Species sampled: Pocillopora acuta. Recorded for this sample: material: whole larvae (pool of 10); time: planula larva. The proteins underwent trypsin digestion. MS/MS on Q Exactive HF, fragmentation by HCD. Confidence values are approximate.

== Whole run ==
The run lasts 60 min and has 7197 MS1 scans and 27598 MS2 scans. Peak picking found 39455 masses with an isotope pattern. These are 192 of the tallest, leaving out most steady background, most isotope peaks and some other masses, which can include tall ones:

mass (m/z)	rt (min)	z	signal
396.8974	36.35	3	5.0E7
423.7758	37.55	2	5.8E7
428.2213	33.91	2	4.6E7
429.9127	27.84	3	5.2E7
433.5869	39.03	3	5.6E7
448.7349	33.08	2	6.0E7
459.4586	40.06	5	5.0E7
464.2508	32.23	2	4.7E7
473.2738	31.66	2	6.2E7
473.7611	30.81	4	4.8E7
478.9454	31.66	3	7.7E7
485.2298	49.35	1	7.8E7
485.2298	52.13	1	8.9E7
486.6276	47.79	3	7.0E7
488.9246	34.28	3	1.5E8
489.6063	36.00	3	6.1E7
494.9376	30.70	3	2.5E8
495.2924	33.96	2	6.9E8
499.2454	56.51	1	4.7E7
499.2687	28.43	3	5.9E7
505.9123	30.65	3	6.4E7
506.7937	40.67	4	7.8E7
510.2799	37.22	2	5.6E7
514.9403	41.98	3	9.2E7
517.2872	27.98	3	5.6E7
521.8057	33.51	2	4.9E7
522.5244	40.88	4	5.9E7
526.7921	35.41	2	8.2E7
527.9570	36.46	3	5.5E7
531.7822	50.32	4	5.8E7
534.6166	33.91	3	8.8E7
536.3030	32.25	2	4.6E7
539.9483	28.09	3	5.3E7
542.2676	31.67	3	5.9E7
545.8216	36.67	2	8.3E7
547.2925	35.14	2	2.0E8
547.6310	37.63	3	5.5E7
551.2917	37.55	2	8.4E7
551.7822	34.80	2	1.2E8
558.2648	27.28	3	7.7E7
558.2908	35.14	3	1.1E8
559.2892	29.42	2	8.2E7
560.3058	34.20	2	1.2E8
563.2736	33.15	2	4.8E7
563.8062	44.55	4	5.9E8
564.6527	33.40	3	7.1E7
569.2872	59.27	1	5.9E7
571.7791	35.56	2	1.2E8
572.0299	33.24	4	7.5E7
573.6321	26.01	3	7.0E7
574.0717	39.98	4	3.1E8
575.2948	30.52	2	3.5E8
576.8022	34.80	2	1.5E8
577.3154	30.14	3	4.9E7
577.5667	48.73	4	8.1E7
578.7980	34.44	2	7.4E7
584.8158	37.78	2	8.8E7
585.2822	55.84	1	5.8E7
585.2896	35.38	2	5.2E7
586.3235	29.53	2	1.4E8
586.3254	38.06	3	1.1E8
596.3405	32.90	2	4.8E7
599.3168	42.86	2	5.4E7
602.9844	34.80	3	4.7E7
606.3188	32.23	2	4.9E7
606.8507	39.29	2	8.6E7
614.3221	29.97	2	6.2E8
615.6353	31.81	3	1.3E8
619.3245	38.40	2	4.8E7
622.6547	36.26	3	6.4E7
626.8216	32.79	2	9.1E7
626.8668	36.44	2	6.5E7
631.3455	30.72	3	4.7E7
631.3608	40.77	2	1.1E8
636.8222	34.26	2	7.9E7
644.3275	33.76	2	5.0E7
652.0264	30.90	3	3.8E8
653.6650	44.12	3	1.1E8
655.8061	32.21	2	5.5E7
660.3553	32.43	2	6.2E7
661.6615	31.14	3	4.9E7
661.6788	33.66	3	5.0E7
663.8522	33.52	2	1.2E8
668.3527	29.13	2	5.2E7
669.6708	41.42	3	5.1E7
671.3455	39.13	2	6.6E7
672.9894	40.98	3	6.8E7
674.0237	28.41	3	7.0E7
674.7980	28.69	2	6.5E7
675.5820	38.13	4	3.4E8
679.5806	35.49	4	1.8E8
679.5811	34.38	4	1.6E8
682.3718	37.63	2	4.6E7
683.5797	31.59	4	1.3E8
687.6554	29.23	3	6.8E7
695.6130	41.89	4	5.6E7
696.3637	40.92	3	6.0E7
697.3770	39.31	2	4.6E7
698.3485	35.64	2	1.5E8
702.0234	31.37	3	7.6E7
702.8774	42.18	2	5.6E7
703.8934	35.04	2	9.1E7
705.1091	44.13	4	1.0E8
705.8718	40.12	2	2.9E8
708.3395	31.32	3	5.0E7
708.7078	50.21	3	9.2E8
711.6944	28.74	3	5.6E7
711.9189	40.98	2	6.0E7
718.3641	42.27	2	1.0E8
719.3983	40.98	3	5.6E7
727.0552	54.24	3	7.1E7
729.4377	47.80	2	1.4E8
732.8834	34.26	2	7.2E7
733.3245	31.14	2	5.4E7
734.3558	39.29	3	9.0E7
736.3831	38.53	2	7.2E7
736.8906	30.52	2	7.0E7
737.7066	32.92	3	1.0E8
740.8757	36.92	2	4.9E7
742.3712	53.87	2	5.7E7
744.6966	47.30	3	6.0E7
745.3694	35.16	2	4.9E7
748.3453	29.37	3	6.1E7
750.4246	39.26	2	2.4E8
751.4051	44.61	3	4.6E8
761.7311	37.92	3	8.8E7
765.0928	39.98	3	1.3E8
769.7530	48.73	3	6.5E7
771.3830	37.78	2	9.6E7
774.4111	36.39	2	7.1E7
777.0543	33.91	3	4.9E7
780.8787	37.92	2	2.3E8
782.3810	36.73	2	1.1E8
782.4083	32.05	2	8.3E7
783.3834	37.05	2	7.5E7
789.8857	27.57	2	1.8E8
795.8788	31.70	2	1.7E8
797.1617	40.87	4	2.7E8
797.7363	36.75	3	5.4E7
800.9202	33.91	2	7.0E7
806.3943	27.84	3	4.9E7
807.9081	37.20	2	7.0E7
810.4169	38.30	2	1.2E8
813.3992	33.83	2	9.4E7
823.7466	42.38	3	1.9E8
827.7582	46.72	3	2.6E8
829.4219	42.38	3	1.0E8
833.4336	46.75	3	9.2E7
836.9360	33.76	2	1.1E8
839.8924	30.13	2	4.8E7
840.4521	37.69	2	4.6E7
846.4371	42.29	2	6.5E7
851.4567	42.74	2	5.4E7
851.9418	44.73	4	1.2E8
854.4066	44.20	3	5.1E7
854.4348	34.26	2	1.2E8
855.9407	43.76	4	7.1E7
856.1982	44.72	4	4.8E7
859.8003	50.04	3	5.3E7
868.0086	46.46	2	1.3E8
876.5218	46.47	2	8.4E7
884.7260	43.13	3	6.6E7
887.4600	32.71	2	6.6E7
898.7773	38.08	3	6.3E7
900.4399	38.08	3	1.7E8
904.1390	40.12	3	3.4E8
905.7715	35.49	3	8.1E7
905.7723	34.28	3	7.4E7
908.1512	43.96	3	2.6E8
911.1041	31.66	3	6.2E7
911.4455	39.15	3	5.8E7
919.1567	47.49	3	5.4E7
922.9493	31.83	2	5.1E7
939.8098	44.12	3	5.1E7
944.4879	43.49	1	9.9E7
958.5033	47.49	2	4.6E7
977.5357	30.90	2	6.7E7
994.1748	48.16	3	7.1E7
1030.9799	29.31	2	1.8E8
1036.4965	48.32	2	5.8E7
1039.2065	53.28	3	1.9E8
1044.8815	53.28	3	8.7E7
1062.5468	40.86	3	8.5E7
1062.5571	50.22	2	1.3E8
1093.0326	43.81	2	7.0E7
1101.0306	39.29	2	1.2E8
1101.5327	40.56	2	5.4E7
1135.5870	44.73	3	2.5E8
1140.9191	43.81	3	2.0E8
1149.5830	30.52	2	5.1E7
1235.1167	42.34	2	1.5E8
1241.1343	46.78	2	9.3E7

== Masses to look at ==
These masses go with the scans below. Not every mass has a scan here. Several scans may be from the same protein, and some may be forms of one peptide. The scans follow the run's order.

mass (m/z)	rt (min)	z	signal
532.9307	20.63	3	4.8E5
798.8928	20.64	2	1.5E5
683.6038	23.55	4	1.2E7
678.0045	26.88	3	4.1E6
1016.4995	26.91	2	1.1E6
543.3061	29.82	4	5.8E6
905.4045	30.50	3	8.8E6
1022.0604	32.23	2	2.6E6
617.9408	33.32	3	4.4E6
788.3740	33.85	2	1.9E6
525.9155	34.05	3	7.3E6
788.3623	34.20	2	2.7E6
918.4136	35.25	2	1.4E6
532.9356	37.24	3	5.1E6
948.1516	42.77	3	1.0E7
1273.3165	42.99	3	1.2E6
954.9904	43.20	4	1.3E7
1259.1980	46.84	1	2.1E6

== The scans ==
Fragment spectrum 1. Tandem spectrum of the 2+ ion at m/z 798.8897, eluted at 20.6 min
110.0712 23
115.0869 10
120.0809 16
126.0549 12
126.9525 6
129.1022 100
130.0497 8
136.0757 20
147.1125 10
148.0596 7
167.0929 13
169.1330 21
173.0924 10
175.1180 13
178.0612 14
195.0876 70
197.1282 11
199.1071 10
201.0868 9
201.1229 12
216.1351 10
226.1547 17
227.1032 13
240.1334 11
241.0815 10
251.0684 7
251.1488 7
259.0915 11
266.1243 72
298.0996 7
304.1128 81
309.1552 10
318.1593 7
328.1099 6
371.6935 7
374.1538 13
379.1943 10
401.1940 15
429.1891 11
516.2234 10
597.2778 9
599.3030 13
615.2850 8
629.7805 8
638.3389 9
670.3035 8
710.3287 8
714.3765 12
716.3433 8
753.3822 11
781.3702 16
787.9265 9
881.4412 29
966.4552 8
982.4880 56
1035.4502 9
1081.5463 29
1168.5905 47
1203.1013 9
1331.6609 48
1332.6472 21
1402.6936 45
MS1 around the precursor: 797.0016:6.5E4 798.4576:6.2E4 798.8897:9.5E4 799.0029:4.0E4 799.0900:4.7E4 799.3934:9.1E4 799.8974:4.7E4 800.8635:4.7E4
Matches:
1. GHAYSVTGATTVNYR [0.99]
Assigned peaks: 110.07 (H immonium) | 136.08 (Y immonium) | 167.09 (a2) | 173.09 (internal AT) | 175.12 (y1) | 195.09 (b2) | 201.12 (internal VT) | 266.12 (b3) | 401.19 (a4) | 429.19 (b4) | 516.22 (b5) | 597.28 (b6-H2O) | 615.29 (b6) | 716.34 (b7) | 753.38 (y6) | 881.44 (y8) | 982.49 (y9) | 1081.55 (y10) | 1168.59 (y11) | 1331.66 (y12) | 1402.69 (y13)

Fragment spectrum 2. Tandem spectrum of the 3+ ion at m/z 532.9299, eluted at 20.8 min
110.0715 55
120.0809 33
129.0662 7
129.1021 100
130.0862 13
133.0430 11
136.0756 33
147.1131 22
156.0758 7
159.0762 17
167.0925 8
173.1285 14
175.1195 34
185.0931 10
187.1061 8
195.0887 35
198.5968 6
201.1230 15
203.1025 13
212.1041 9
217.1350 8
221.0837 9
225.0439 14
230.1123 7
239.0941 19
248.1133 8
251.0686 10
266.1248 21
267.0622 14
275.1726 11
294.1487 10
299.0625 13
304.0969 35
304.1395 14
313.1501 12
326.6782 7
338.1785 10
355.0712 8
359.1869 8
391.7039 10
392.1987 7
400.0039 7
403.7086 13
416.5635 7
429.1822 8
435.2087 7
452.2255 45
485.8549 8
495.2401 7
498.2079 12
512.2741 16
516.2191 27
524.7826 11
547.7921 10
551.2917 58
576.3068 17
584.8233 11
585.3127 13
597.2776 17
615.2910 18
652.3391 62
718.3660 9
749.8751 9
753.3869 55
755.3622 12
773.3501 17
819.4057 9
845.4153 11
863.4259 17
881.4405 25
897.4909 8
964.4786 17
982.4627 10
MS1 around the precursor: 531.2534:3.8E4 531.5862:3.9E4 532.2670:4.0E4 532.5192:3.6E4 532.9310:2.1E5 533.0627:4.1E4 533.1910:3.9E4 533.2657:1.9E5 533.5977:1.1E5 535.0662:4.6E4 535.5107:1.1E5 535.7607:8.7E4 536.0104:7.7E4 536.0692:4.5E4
The same neutral mass as scan 1, in a different charge state and at about the same time. Recurring here: scan 1's b2, b3, b4, b5, b6, y1, y6 and y8.
Matches:
1. GHAYSVTGATTVNYR [0.99]
Assigned peaks: 110.07 (H immonium) | 129.07 (internal GA) | 136.08 (Y immonium) | 159.08 (internal TG) | 167.09 (a2) | 173.13 (internal VT-CO) | 175.12 (y1) | 185.09 (internal TT-H2O) | 187.11 (internal SV) | 195.09 (b2) | 201.12 (internal VT) | 203.10 (internal TT) | 212.10 (internal TGA-H2O) | 230.11 (internal TGA) | 248.11 (b3-H2O) | 266.12 (b3) | 326.68 (y5++) | 338.18 (y2) | 403.71 (y7-H2O++) | 429.18 (b4) | 452.23 (y3) | 498.21 (b5-H2O) | 516.22 (b5) | 551.29 (y4) | 597.28 (b6-H2O) | 615.29 (b6) | 652.34 (y5) | 753.39 (y6) | 773.35 (b8) | 863.43 (y8-H2O) | 881.44 (y8) | 964.48 (y9-H2O)

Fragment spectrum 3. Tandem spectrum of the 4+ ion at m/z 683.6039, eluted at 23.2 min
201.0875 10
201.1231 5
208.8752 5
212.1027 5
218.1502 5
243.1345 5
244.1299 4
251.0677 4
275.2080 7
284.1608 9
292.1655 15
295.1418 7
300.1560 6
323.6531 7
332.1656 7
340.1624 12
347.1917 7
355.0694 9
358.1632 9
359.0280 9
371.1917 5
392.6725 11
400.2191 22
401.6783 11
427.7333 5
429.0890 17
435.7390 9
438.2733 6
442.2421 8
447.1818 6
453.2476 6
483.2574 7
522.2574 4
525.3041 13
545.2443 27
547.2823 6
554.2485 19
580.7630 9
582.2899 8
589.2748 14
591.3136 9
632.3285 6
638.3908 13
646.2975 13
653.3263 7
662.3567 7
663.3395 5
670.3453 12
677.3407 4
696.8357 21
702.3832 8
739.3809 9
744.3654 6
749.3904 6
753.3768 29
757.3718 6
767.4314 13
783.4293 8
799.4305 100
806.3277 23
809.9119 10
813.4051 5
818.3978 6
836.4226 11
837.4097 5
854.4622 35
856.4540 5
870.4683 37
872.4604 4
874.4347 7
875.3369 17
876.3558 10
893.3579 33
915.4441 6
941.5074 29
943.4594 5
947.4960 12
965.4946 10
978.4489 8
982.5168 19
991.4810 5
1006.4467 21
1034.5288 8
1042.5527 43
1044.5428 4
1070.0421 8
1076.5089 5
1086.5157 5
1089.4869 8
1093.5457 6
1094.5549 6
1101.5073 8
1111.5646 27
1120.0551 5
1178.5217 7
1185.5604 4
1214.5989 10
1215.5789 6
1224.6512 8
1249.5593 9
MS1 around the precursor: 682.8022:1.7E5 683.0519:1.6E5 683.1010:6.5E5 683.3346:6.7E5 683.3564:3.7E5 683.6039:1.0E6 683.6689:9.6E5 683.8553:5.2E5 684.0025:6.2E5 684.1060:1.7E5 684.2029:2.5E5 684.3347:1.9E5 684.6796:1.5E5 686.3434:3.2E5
Matches:
1. RGDLM[Oxidation]GC[Carbamidomethyl]SITAAPNQIEAKGDLGLVK with an M+1 precursor [0.85]
Assigned peaks: 244.13 (internal TAA) | 295.14 (b5++) | 323.65 (b6++) | 340.16 (internal PNQ) | 371.19 (internal QIE) | 442.24 (b4) | 447.18 (b8++) | 453.25 (internal PNQI) | 545.24 (b10-H2O++) | 554.25 (b10++) | 580.76 (b11-H2O++) | 582.29 (internal PNQIE) | 589.27 (b5) | 646.30 (b6) | 653.33 (internal PNQIEA) | 677.34 (b19+++) | 806.33 (b7) | 854.46 (y17-NH3++) | 875.34 (b8-H2O) | 893.36 (b8) | 978.45 (a9) | 1006.45 (b9) | 1034.53 (y20-NH3++) | 1089.49 (b10-H2O) | 1101.51 (b21++) | 1178.52 (b11) | 1185.56 (b12-CH4SO) | 1249.56 (b12)

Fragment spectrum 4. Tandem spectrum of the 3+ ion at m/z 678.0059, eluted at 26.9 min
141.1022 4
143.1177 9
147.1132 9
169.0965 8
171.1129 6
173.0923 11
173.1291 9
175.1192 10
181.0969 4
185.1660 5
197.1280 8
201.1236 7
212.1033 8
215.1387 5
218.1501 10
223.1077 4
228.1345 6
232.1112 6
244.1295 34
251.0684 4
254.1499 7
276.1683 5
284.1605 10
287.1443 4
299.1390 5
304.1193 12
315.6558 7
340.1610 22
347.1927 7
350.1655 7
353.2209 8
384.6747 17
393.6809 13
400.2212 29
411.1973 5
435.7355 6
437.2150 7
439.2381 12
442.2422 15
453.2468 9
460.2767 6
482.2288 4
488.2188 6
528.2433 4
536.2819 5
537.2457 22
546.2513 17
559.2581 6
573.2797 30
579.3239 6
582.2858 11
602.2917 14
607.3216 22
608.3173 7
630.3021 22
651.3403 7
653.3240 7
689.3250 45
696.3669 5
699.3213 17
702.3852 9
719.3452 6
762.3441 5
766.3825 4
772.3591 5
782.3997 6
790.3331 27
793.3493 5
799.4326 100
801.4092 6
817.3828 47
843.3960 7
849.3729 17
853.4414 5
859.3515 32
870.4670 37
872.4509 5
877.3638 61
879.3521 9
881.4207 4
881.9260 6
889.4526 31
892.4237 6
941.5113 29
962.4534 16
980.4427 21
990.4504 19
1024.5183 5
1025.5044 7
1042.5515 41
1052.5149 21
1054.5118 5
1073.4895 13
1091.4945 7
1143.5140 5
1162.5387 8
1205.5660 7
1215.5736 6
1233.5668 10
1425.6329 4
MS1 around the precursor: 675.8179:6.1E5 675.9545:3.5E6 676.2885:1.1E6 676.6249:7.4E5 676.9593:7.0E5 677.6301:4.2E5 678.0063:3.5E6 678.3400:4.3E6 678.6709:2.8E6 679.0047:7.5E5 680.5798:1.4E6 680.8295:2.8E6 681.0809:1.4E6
Matches:
1. RGDLMGC[Carbamidomethyl]SITAAPNQIEAK [0.99]
Assigned peaks: 141.10 (internal AP-CO) | 147.11 (y1) | 169.10 (internal AP) | 173.09 (internal TA) | 197.13 (internal IT-H2O) | 201.12 (y2-NH3) | 212.10 (internal PN) | 215.14 (internal IT) | 218.15 (y2) | 244.13 (internal TAA) | 287.14 (b5++) | 315.66 (b6++) | 340.16 (internal PNQ) | 347.19 (y3) | 400.22 (y7++) | 411.20 (internal APNQ) | 435.74 (y8++) | 442.24 (b4) | 453.25 (internal PNQI) | 460.28 (y4) | 537.25 (b10-H2O++) | 546.25 (b10++) | 573.28 (b5) | 582.29 (internal PNQIE) | 630.30 (b6) | 653.32 (internal PNQIEA) | 702.39 (y6) | 762.34 (a7) | 782.40 (y7-NH3) | 790.33 (b7) | 799.43 (y7) | 849.37 (a8) | 853.44 (y8-NH3) | 859.35 (b8-H2O) | 870.47 (y8) | 877.36 (b8) | 941.51 (y9) | 962.45 (a9) | 990.45 (b9) | 1042.55 (y10) | 1073.49 (b10-H2O) | 1091.49 (b10) | 1162.54 (b11) | 1215.57 (b12-H2O) | 1233.57 (b12)

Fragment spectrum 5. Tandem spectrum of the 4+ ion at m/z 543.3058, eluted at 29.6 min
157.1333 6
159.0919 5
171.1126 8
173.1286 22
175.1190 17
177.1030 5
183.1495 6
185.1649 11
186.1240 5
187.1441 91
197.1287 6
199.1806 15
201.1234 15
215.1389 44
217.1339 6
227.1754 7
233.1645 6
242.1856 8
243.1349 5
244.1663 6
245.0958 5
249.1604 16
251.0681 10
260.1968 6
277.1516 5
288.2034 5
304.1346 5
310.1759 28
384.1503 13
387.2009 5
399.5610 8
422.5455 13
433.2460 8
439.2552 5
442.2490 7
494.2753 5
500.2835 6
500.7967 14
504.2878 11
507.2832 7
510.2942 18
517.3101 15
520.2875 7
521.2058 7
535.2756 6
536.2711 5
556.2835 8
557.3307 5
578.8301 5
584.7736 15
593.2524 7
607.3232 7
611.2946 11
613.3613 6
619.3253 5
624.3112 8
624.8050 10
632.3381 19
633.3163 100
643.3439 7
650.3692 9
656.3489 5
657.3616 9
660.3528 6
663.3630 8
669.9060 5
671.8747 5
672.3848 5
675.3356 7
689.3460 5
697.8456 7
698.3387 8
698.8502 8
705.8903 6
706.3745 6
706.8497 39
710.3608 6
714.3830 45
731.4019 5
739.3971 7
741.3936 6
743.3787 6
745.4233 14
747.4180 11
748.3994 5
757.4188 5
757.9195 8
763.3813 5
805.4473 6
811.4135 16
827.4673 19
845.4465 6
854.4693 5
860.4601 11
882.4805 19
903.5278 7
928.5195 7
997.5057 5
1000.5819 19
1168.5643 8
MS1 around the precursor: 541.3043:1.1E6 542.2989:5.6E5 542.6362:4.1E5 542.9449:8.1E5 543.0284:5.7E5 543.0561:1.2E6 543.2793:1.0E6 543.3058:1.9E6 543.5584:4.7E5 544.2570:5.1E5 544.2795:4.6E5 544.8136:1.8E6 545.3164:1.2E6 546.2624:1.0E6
Matches:
1. KLKAEEGKPM[Oxidation]LTIGFSIYK with an M+1 precursor [0.85]
Assigned peaks: 242.19 (b2) | 310.18 (y2) | 510.29 (y4) | 643.34 (y11++) | 657.36 (y5) | 663.36 (b12-NH3++) | 671.87 (b12++) | 714.38 (y6) | 739.40 (b7-NH3) | 827.47 (y7) | 928.52 (y8)

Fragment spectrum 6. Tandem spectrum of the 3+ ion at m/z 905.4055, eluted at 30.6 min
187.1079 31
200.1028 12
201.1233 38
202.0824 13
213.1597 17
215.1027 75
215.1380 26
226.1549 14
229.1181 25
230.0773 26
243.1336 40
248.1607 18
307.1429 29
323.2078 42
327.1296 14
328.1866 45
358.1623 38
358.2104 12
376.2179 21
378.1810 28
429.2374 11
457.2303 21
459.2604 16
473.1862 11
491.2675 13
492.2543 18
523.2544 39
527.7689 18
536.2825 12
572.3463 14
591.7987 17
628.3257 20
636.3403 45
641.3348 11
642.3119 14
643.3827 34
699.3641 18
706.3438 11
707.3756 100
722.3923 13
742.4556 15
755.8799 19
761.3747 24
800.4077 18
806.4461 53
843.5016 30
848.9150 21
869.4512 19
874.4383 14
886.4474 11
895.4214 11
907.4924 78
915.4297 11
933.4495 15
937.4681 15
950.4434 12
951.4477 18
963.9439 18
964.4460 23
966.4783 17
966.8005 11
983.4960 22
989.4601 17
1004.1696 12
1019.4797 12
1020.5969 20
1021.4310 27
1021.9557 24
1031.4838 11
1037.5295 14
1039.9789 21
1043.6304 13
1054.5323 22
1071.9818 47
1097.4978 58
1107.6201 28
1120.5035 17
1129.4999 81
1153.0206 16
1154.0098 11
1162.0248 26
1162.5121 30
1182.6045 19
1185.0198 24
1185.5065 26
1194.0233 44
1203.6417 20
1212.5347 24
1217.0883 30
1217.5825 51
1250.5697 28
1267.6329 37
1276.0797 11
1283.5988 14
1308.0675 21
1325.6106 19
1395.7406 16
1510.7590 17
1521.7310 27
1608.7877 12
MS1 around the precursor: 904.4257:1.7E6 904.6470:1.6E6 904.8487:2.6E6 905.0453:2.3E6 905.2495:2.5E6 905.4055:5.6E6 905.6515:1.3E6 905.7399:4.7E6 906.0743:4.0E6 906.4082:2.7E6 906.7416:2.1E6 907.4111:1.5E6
Matches:
1. VDLEDTDDDADDKC[Carbamidomethyl]SLTVALM[Oxidation]QTK [0.99]
Assigned peaks: 187.11 (a2) | 201.12 (internal SL) | 215.10 (b2) | 215.14 (internal LT) | 229.12 (internal DL) | 243.13 (internal LE) | 248.16 (y2) | 328.19 (b3) | 358.16 (internal DLE) | 358.21 (y3-H2O) | 376.22 (y3) | 429.24 (a4) | 457.23 (b4) | 473.19 (internal DLED) | 523.25 (y4) | 636.34 (y5) | 643.38 (y6-CH4SO) | 707.38 (y6) | 755.88 (y13++) | 806.45 (y7) | 848.92 (y15++) | 907.49 (y8) | 963.94 (y17++) | 964.45 (y17++ 13C) | 1039.98 (y19-CH4SO++) | 1071.98 (y19++) | 1097.50 (y20-CH4SO++) | 1107.62 (y10) | 1129.50 (y20++) | 1185.02 (y21-H2O++) | 1185.51 (y21-NH3++) | 1194.02 (y21++) | 1203.64 (y11-CH4SO) | 1250.57 (y22++) | 1267.63 (y11) | 1276.08 (y23-CH4SO++) | 1308.07 (y23++) | 1395.74 (y12) | 1510.76 (y13)

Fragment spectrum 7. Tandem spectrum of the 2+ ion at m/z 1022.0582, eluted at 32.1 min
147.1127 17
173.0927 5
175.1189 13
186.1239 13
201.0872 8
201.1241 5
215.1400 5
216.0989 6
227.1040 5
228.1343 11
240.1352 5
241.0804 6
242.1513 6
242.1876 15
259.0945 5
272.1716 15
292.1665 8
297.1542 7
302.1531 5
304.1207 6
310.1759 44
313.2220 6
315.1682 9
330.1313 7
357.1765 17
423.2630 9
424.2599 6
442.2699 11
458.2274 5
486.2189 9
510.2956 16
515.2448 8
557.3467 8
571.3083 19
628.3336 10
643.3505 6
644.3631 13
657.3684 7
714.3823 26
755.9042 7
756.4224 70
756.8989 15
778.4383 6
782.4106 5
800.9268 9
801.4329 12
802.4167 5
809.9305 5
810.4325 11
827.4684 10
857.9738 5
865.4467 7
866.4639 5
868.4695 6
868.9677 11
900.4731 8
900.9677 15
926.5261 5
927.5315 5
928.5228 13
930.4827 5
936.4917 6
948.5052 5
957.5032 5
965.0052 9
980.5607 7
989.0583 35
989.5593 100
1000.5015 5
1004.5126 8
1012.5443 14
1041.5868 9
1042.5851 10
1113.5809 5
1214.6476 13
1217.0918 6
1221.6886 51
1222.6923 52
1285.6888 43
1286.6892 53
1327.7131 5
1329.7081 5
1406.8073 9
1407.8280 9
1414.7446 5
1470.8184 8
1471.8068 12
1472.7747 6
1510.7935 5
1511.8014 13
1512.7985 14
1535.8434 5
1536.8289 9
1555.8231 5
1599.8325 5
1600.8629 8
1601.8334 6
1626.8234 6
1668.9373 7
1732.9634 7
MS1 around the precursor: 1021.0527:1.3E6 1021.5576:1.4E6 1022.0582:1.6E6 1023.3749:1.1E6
Matches:
1. LKAEEGKPM[Oxidation]LTIGFSIYK with an M+2 precursor [0.95]
Assigned peaks: 147.11 (y1) | 242.19 (b2) | 292.17 (y2-H2O) | 297.15 (internal EGK-H2O) | 310.18 (y2) | 313.22 (b3) | 315.17 (internal EGK) | 330.13 (internal AEE) | 423.26 (y3) | 424.26 (b4-H2O) | 442.27 (b4) | 458.23 (internal KAEE) | 510.30 (y4) | 571.31 (b5) | 628.33 (b6) | 643.35 (y11++) | 657.37 (y5) | 714.38 (y6) | 756.42 (b7) | 800.93 (b15-H2O++) | 801.43 (b15-H2O++ 13C) | 809.93 (b15++) | 810.43 (y7-NH3) | 827.47 (y7) | 857.97 (b16-NH3++) | 866.46 (b16++) | 868.47 (y16-CH4SO++) | 868.97 (y16-CH4SO++ 13C) | 900.47 (y16++) | 900.97 (y16++ 13C) | 928.52 (y8) | 989.06 (p-CH4SO++) | 989.56 (p-CH4SO++ 13C) | 1000.50 (b9) | 1012.54 (p-NH3++) | 1041.59 (y9) | 1042.59 (y9 13C) | 1113.58 (b10) | 1214.65 (b11) | 1221.69 (y11-CH4SO) | 1222.69 (y11-CH4SO 13C) | 1285.69 (y11) | 1286.69 (y11 13C) | 1327.71 (b12) | 1406.81 (y13-CH4SO) | 1470.82 (y13) | 1535.84 (y14-CH4SO) | 1599.83 (y14) | 1600.86 (b15-H2O) | 1601.83 (b15-NH3)

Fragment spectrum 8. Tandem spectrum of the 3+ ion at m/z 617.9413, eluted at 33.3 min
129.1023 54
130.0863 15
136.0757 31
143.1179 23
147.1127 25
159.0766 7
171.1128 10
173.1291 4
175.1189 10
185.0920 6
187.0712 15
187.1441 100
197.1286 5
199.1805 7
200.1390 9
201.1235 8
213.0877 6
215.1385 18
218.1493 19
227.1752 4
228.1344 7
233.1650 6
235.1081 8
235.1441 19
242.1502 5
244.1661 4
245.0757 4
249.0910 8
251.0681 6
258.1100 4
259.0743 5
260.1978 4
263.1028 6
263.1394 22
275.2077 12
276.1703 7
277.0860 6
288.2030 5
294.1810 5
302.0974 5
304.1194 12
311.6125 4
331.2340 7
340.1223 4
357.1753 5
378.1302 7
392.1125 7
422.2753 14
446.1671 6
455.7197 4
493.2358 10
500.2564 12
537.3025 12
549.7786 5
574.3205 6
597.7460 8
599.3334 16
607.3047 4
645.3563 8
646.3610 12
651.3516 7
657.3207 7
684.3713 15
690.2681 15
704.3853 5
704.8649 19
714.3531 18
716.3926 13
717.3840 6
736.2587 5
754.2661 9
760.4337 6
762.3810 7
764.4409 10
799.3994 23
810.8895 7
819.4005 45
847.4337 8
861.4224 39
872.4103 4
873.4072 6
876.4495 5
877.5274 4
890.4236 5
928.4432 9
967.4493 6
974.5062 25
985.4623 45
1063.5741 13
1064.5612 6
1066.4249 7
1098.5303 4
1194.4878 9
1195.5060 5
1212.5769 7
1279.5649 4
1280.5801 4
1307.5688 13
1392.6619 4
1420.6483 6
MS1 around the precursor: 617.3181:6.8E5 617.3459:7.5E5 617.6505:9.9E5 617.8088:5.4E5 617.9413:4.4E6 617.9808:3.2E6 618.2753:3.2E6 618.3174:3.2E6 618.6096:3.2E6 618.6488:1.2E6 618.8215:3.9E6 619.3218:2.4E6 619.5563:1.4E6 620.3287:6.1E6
Matches:
1. M[Oxidation]EDFTGGLGEDFDFKK [0.99]
Assigned peaks: 129.10 (y1-H2O) | 130.09 (y1-NH3) | 147.11 (y1) | 213.09 (b2-CH4SO) | 228.13 (internal GGL) | 249.09 (a2) | 259.07 (b2-H2O) | 275.21 (y2) | 277.09 (b2) | 302.10 (internal GED) | 357.18 (internal GLGE) | 378.13 (internal DFD) | 392.11 (b3) | 422.28 (y3) | 455.72 (y7-H2O++) | 493.24 (y8++) | 537.30 (y4) | 549.78 (y9++) | 657.32 (y12++) | 684.37 (y5) | 690.27 (b7-CH4SO) | 736.26 (b7-H2O) | 754.27 (b7) | 799.40 (y6) | 928.44 (y7) | 967.45 (y8-H2O) | 985.46 (y8) | 1212.58 (y11)

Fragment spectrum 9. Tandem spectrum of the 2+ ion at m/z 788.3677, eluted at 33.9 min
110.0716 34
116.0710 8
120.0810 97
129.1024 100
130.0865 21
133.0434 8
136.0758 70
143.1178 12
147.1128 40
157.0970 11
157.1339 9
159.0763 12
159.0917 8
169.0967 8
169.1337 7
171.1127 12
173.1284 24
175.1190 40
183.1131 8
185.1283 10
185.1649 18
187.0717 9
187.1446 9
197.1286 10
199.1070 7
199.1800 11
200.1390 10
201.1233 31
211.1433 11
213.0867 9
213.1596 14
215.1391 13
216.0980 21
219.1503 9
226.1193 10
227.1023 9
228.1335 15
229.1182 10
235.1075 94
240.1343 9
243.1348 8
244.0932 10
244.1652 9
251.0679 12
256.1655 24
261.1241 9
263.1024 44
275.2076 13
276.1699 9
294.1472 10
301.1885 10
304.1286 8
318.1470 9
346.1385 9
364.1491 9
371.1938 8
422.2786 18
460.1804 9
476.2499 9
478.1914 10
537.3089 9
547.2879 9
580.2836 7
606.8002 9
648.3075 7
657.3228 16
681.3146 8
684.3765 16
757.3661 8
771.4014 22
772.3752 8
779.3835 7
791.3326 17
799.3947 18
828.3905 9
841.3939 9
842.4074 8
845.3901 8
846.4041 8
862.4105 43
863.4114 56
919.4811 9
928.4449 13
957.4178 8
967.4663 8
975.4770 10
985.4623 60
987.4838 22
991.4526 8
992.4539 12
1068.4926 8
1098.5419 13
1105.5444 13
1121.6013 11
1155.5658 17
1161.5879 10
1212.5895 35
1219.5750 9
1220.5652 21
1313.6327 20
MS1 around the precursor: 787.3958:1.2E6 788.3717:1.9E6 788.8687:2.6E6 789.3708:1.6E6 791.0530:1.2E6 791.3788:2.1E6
Against scan 8, this peptide measures about 276.08 Da lighter. Recurring here: that scan's y3, y4, y5, y6, y7, y8, y11 and y12++. Moved by the same mass: that scan's b7 to 478.19 (b5 here).
Matches:
1. DFTGGLGEDFDFKK [0.99]
Assigned peaks: 120.08 (F immonium) | 129.10 (y1-H2O) | 130.09 (y1-NH3) | 147.11 (y1) | 216.10 (internal TGG) | 228.13 (internal GGL) | 235.11 (a2) | 263.10 (b2) | 275.21 (y2) | 346.14 (b3-H2O) | 364.15 (b3) | 422.28 (y3) | 460.18 (b5-H2O) | 478.19 (b5) | 537.31 (y4) | 606.80 (y11++) | 648.31 (b7) | 657.32 (y12++) | 684.38 (y5) | 799.39 (y6) | 928.44 (y7) | 967.47 (y8-H2O) | 985.46 (y8) | 1098.54 (y9) | 1155.57 (y10) | 1212.59 (y11) | 1313.63 (y12)

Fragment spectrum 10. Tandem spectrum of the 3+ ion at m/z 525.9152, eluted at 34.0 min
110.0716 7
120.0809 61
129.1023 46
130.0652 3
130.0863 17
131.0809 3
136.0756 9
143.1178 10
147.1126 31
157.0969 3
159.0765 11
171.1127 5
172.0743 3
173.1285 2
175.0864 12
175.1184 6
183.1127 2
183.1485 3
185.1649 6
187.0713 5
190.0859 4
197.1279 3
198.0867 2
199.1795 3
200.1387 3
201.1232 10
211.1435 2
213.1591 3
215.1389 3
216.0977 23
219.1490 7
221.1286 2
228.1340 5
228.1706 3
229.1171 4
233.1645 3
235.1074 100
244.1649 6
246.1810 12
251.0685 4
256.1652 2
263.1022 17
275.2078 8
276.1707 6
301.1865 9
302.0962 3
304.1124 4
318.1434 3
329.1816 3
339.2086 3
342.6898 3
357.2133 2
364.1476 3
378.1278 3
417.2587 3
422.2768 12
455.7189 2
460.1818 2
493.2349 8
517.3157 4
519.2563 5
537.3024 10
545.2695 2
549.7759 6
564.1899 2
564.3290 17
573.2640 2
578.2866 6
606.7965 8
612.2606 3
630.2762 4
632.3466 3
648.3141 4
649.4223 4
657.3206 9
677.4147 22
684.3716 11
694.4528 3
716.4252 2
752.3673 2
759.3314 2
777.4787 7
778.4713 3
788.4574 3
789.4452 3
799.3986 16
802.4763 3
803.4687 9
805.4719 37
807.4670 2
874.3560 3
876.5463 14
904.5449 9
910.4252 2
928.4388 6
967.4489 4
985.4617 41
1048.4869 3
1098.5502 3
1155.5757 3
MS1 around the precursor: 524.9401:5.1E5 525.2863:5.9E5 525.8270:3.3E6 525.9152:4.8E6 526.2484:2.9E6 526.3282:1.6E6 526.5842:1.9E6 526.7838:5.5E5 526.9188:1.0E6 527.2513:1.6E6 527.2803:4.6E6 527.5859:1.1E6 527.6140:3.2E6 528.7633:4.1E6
The same neutral mass as scan 9, at another charge and at about the same time. Recurring here: that scan's y5, y6, y7, y8, y9, y10, y11++ and y12++.
Matches:
1. DFTGGLGEDFDFKK [0.99]
Assigned peaks: 120.08 (F immonium) | 129.10 (y1-H2O) | 130.09 (y1-NH3) | 131.08 (internal TG-CO) | 143.12 (internal GL-CO) | 147.11 (y1) | 159.08 (internal TG) | 171.11 (internal GL) | 187.07 (internal GE) | 198.09 (internal TGG-H2O) | 216.10 (internal TGG) | 228.13 (internal GGL) | 235.11 (a2) | 263.10 (b2) | 275.21 (y2) | 276.17 (internal FK) | 302.10 (internal GED) | 329.18 (internal TGGL) | 342.69 (y5++) | 364.15 (b3) | 378.13 (internal DFD) | 422.28 (y3) | 455.72 (y7-H2O++) | 460.18 (b5-H2O) | 493.23 (y8++) | 537.30 (y4) | 549.78 (y9++) | 573.26 (b6-H2O) | 578.29 (y10++) | 606.80 (y11++) | 648.31 (y12-H2O++) | 657.32 (y12++) | 684.37 (y5) | 759.33 (b8-H2O) | 799.40 (y6) | 874.36 (b9-H2O) | 910.43 (y7-H2O) | 928.44 (y7) | 967.45 (y8-H2O) | 985.46 (y8) | 1098.55 (y9) | 1155.58 (y10)

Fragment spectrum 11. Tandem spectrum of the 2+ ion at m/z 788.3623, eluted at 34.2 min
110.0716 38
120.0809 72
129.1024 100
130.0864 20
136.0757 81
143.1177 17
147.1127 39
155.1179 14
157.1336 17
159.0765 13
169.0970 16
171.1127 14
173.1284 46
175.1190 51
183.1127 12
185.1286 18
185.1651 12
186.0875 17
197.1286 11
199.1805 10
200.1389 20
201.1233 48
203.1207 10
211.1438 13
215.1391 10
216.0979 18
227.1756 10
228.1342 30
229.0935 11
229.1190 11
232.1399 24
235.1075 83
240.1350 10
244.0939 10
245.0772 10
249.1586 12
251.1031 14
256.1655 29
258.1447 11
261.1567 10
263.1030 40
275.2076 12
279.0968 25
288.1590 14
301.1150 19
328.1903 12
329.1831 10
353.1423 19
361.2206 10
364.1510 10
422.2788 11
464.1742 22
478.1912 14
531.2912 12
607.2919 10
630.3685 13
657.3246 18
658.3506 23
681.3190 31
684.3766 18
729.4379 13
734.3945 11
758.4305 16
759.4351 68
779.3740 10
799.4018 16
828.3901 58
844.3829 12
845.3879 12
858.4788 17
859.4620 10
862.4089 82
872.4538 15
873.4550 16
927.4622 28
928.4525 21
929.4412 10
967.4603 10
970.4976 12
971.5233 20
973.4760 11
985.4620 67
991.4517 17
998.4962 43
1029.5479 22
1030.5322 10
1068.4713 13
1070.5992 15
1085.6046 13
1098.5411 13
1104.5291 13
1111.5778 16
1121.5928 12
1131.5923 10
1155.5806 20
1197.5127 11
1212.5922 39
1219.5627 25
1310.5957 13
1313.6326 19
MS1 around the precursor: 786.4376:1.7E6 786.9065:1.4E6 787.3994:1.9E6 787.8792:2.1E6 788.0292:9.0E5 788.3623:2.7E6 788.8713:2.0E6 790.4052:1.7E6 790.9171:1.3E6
Same precursor as scan 9 and at about the same time. The peaks in common include that scan's y6, y7, y8, y9, y10, y11, y12 and y12++.
Matches:
1. DFTGGLGEDFDFKK [0.90]
Assigned peaks: 120.08 (F immonium) | 129.10 (y1-H2O) | 130.09 (y1-NH3) | 147.11 (y1) | 216.10 (internal TGG) | 228.13 (internal GGL) | 235.11 (a2) | 263.10 (b2) | 275.21 (y2) | 329.18 (internal TGGL) | 364.15 (b3) | 422.28 (y3) | 478.19 (b5) | 657.32 (y12++) | 684.38 (y5) | 779.37 (p-H2O++) | 799.40 (y6) | 928.45 (y7) | 967.46 (y8-H2O) | 985.46 (y8) | 1098.54 (y9) | 1155.58 (y10) | 1212.59 (y11) | 1313.63 (y12)

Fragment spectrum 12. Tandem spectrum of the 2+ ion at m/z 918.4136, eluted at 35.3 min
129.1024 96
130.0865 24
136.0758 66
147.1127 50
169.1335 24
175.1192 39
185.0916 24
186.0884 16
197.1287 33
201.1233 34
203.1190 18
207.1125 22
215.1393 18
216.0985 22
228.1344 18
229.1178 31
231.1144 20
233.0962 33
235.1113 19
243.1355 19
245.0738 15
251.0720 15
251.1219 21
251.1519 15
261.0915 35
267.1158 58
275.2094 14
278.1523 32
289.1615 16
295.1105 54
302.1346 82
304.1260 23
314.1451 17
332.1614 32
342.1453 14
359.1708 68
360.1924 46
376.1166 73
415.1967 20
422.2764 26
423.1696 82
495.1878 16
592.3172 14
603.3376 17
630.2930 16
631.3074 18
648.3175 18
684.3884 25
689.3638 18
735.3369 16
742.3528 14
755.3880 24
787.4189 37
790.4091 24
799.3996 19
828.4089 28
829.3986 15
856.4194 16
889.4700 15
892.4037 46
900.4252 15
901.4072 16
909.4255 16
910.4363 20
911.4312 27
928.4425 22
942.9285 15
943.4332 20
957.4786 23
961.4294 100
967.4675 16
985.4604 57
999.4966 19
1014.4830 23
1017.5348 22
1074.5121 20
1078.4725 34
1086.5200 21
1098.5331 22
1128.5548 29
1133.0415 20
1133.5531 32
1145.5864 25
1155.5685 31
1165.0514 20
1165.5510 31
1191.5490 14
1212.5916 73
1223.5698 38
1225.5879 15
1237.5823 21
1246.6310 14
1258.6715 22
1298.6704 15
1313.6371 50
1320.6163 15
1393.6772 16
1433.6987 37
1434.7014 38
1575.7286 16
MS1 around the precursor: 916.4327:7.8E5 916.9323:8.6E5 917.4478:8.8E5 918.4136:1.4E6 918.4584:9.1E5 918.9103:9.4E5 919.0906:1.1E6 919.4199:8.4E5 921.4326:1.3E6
Relative to scan 8, this peptide measures about 15.99 Da lighter. Recurring here: scan 8's y1, y2, y3, y6, y7, y8 and y11. Moved by the same mass: scan 8's b2 to 261.09, b3 to 376.12.
Matches:
1. MEDFTGGLGEDFDFKK [0.99]
Assigned peaks: 129.10 (y1-H2O) | 130.09 (y1-NH3) | 147.11 (y1) | 216.10 (internal TGG) | 228.13 (internal GGL) | 233.10 (a2) | 261.09 (b2) | 275.21 (y2) | 376.12 (b3) | 422.28 (y3) | 648.32 (y12-H2O++) | 799.40 (y6) | 910.44 (y7-H2O) | 928.44 (y7) | 985.46 (y8) | 1155.57 (y10) | 1212.59 (y11) | 1313.64 (y12) | 1575.73 (y14)

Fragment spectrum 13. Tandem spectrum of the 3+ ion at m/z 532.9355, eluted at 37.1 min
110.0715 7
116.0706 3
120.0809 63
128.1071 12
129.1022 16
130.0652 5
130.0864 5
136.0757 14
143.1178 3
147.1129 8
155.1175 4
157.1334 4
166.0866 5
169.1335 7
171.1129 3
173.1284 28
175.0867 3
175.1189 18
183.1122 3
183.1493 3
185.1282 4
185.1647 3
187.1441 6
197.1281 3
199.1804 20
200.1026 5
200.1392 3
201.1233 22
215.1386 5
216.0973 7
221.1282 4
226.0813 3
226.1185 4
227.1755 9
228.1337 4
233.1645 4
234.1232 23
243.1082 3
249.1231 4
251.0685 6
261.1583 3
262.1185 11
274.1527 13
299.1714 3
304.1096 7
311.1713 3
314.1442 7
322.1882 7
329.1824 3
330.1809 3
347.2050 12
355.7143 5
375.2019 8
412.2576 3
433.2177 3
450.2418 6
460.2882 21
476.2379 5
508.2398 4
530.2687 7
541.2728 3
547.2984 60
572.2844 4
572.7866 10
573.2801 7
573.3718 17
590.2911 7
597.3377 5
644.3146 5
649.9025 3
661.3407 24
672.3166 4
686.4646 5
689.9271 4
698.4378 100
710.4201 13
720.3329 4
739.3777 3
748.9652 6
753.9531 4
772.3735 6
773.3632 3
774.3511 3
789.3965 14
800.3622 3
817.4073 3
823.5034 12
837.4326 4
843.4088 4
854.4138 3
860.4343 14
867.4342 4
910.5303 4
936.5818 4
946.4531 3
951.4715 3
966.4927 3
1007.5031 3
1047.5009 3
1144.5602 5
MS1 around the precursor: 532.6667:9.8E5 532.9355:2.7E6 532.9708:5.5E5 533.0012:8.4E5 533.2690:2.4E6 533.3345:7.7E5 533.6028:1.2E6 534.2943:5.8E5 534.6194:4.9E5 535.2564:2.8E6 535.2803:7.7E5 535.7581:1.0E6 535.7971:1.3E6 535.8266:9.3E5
Matches:
1. NFLNTFAQNPQFR [0.99]
Assigned peaks: 120.08 (F immonium) | 175.12 (y1) | 234.12 (a2) | 262.12 (b2) | 274.15 (y4++) | 311.17 (internal LNT-H2O) | 314.14 (internal AQN) | 322.19 (y2) | 329.18 (internal LNT) | 347.21 (a3) | 375.20 (b3) | 433.22 (y3-NH3) | 450.24 (y3) | 530.27 (y4-NH3) | 547.30 (y4) | 572.28 (b5-H2O) | 590.29 (b5) | 644.31 (y5-NH3) | 661.34 (y5) | 720.33 (b6-NH3) | 772.37 (y6-NH3) | 789.40 (y6) | 843.41 (y7-NH3) | 860.43 (y7) | 1007.50 (y8)

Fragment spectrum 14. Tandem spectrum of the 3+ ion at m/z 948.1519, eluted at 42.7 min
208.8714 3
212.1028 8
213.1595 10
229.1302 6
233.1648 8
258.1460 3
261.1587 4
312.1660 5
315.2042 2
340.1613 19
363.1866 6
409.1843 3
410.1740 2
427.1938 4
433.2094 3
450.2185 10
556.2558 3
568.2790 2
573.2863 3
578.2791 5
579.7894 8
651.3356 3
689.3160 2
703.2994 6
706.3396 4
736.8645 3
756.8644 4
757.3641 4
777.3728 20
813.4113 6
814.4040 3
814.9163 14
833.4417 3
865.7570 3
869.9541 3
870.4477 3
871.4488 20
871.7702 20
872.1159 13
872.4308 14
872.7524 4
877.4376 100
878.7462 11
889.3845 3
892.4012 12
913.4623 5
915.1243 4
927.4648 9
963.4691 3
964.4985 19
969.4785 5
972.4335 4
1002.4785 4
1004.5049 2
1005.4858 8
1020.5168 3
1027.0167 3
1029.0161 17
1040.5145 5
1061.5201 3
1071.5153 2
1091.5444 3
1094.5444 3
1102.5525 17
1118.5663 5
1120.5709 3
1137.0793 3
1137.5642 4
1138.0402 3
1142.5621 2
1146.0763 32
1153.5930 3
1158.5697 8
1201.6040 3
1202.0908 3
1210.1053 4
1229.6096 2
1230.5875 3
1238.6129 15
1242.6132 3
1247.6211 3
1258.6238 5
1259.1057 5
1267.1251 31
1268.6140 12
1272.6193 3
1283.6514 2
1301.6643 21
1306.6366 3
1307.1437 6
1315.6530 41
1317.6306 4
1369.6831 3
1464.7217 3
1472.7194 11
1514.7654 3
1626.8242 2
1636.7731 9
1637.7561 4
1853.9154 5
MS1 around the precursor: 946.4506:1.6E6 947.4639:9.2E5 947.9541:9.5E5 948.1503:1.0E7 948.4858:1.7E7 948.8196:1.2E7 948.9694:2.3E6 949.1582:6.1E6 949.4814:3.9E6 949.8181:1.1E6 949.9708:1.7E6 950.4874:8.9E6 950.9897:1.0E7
Matches:
1. VLPGGQSFEWLRPQELLDAQQSSEK [0.99]
Assigned peaks: 212.10 (internal PGG) | 213.16 (b2) | 258.15 (y2-H2O) | 340.16 (internal PGGQ) | 363.19 (y3) | 427.19 (internal PGGQS) | 450.22 (y4) | 578.28 (y5) | 689.32 (y6-NH3) | 706.34 (y6) | 736.86 (y13++) | 777.37 (y7) | 814.92 (y14++) | 871.45 (y15++) | 877.44 (y23+++) | 892.40 (y8) | 915.12 (y24+++) | 964.50 (y16++) | 1005.49 (y9) | 1020.52 (y17-NH3++) | 1029.02 (y17++) | 1102.55 (y18++) | 1118.57 (y10) | 1137.08 (y19-H2O++) | 1137.56 (y19-NH3++) | 1146.08 (y19++) | 1201.60 (y20-NH3++) | 1210.11 (y20++) | 1229.61 (y11-H2O) | 1230.59 (y11-NH3) | 1238.61 (y21++) | 1247.62 (y11) | 1258.62 (y22-NH3++) | 1267.13 (y22++) | 1306.64 (y23-H2O++) | 1307.14 (y23-NH3++) | 1315.65 (y23++) | 1472.72 (y13)

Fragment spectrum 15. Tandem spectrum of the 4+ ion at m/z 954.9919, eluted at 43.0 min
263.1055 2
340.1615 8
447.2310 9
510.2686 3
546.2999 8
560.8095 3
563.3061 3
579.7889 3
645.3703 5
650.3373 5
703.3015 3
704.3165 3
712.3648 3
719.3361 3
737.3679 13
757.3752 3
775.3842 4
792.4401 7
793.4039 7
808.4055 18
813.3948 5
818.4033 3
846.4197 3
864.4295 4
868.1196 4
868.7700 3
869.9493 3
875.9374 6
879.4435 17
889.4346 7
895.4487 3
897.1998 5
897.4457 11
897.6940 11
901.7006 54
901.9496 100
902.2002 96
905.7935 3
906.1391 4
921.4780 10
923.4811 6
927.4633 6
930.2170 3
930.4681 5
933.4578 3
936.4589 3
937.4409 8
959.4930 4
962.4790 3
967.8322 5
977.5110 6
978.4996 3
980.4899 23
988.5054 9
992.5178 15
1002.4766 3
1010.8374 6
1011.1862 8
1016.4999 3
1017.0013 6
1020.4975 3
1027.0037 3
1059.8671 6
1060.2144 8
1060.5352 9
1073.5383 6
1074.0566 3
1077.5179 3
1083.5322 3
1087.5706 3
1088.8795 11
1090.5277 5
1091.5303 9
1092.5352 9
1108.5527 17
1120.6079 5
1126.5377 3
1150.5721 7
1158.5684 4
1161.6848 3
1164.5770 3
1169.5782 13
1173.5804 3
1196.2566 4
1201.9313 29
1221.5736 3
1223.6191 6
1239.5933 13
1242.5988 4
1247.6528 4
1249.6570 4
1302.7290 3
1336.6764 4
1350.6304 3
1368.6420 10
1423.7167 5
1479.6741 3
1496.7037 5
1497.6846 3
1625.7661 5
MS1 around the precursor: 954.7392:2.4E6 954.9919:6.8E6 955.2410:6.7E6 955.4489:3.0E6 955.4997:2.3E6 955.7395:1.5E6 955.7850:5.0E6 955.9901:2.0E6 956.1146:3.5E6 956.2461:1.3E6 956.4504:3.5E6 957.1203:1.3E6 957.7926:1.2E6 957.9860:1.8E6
Matches:
1. VLPGGQSFEWLRPQELLDAQQSSEKAEFVVGGASR with an M+1 precursor [0.98]
Assigned peaks: 340.16 (internal PGGQ) | 447.23 (y5) | 546.30 (y6) | 560.81 (y11++) | 645.37 (y7) | 712.36 (y14++) | 792.44 (y8) | 868.12 (y24+++) | 875.94 (y17++) | 897.45 (b9-H2O) | 901.70 (y33++++) | 901.95 (y33++++ 13C) | 902.20 (y33++++ 13C2) | 905.79 (y25+++) | 921.48 (y9) | 933.46 (y18++) | 967.83 (y26+++) | 992.52 (y10) | 1010.84 (y27+++) | 1059.87 (y28+++) | 1060.54 (b19-NH3++) | 1083.53 (b10-H2O) | 1088.88 (y29+++) | 1120.61 (y11) | 1150.57 (y31+++) | 1169.58 (y32+++) | 1201.93 (y33+++) | 1223.62 (y23++) | 1249.66 (y12) | 1336.68 (y13) | 1423.72 (y14)

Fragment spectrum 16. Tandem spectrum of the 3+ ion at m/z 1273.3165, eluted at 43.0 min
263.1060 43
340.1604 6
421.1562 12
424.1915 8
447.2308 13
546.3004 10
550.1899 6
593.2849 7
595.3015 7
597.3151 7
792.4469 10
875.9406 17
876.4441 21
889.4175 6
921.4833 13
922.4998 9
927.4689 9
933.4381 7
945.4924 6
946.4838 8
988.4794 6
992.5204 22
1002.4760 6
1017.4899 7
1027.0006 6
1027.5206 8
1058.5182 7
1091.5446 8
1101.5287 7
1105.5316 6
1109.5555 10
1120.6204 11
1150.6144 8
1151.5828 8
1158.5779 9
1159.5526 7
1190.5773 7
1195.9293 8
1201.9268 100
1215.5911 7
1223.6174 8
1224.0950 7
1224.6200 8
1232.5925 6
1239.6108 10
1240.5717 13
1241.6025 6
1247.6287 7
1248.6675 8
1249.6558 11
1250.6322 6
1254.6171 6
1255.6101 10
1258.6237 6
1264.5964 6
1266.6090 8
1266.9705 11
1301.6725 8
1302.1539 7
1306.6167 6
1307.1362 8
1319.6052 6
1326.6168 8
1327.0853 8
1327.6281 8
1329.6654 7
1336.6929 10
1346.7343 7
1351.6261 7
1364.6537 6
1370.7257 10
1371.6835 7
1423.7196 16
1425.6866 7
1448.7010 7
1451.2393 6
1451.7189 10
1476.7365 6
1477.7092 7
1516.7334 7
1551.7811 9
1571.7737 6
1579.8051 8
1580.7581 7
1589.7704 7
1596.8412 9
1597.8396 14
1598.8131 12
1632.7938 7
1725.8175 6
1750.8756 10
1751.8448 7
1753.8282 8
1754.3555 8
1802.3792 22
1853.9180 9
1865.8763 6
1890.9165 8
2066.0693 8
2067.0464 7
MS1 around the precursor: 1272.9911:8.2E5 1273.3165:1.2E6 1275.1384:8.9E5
Matches:
1. VLPGGQSFEWLRPQELLDAQQSSEKAEFVVGGASR with an M+2 precursor [0.98]
Assigned peaks: 340.16 (internal PGGQ) | 447.23 (y5) | 546.30 (y6) | 792.45 (y8) | 875.94 (y17++) | 876.44 (y17++ 13C) | 921.48 (y9) | 933.44 (y18++) | 992.52 (y10) | 1101.53 (b10) | 1120.62 (y11) | 1201.93 (y33+++) | 1223.62 (y23++) | 1249.66 (y12) | 1266.97 (p-NH3+++) | 1301.67 (y24++) | 1336.69 (y13) | 1370.73 (b12) | 1423.72 (y14) | 1451.24 (y26++) | 1551.78 (y15) | 1632.79 (y29++) | 1750.88 (y17) | 1802.38 (y33++) | 1865.88 (y18) | 2066.07 (b18)

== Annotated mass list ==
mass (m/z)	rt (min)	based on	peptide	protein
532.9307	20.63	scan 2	GHAYSVTGATTVNYR	Calpain catalytic domain-containing protein (A0A3M6TZA6)
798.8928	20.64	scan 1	GHAYSVTGATTVNYR	Calpain catalytic domain-containing protein (A0A3M6TZA6)
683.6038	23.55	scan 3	RGDLM[Oxidation]GC[Carbamidomethyl]SITAAPNQIEAKGDLGLVK with an M+1 precursor	Calpain catalytic domain-containing protein (A0A3M6TZA6)
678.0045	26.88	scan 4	RGDLMGC[Carbamidomethyl]SITAAPNQIEAK	Calpain catalytic domain-containing protein (A0A3M6TZA6)
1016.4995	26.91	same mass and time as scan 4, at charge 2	RGDLMGC[Carbamidomethyl]SITAAPNQIEAK	Calpain catalytic domain-containing protein (A0A3M6TZA6)
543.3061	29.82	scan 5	KLKAEEGKPM[Oxidation]LTIGFSIYK with an M+1 precursor	Calpain catalytic domain-containing protein (A0A3M6TZA6)
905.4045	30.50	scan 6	VDLEDTDDDADDKC[Carbamidomethyl]SLTVALM[Oxidation]QTK	Calpain catalytic domain-containing protein (A0A3M6TZA6)
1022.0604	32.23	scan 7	LKAEEGKPM[Oxidation]LTIGFSIYK with an M+2 precursor	Calpain catalytic domain-containing protein (A0A3M6TZA6)
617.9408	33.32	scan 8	M[Oxidation]EDFTGGLGEDFDFKK	Calpain catalytic domain-containing protein (A0A3M6TZA6)
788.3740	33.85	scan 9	DFTGGLGEDFDFKK	Calpain catalytic domain-containing protein (A0A3M6TZA6)
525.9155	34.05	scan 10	DFTGGLGEDFDFKK	Calpain catalytic domain-containing protein (A0A3M6TZA6)
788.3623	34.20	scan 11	DFTGGLGEDFDFKK	Calpain catalytic domain-containing protein (A0A3M6TZA6)
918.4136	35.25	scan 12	MEDFTGGLGEDFDFKK	Calpain catalytic domain-containing protein (A0A3M6TZA6)
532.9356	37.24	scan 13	NFLNTFAQNPQFR	Calpain catalytic domain-containing protein (A0A3M6TZA6)
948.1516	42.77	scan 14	VLPGGQSFEWLRPQELLDAQQSSEK	Calpain catalytic domain-containing protein (A0A3M6TZA6)
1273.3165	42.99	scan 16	VLPGGQSFEWLRPQELLDAQQSSEKAEFVVGGASR with an M+2 precursor	Calpain catalytic domain-containing protein (A0A3M6TZA6)
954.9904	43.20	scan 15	VLPGGQSFEWLRPQELLDAQQSSEKAEFVVGGASR with an M+1 precursor	Calpain catalytic domain-containing protein (A0A3M6TZA6)
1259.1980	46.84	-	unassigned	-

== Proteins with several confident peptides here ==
- Scans 1, 2, 3, 4, 5, 6, 7, 8, 9, 10, 11, 12, 13, 14, 15 and 16: 11 peptides of Calpain catalytic domain-containing protein (pdam_00019720, A0A3M6TZA6, Pocillopora damicornis). These scans cover residues 41-75, 188-203, 223-263, 366-402 and 405-423 of its 659 residues.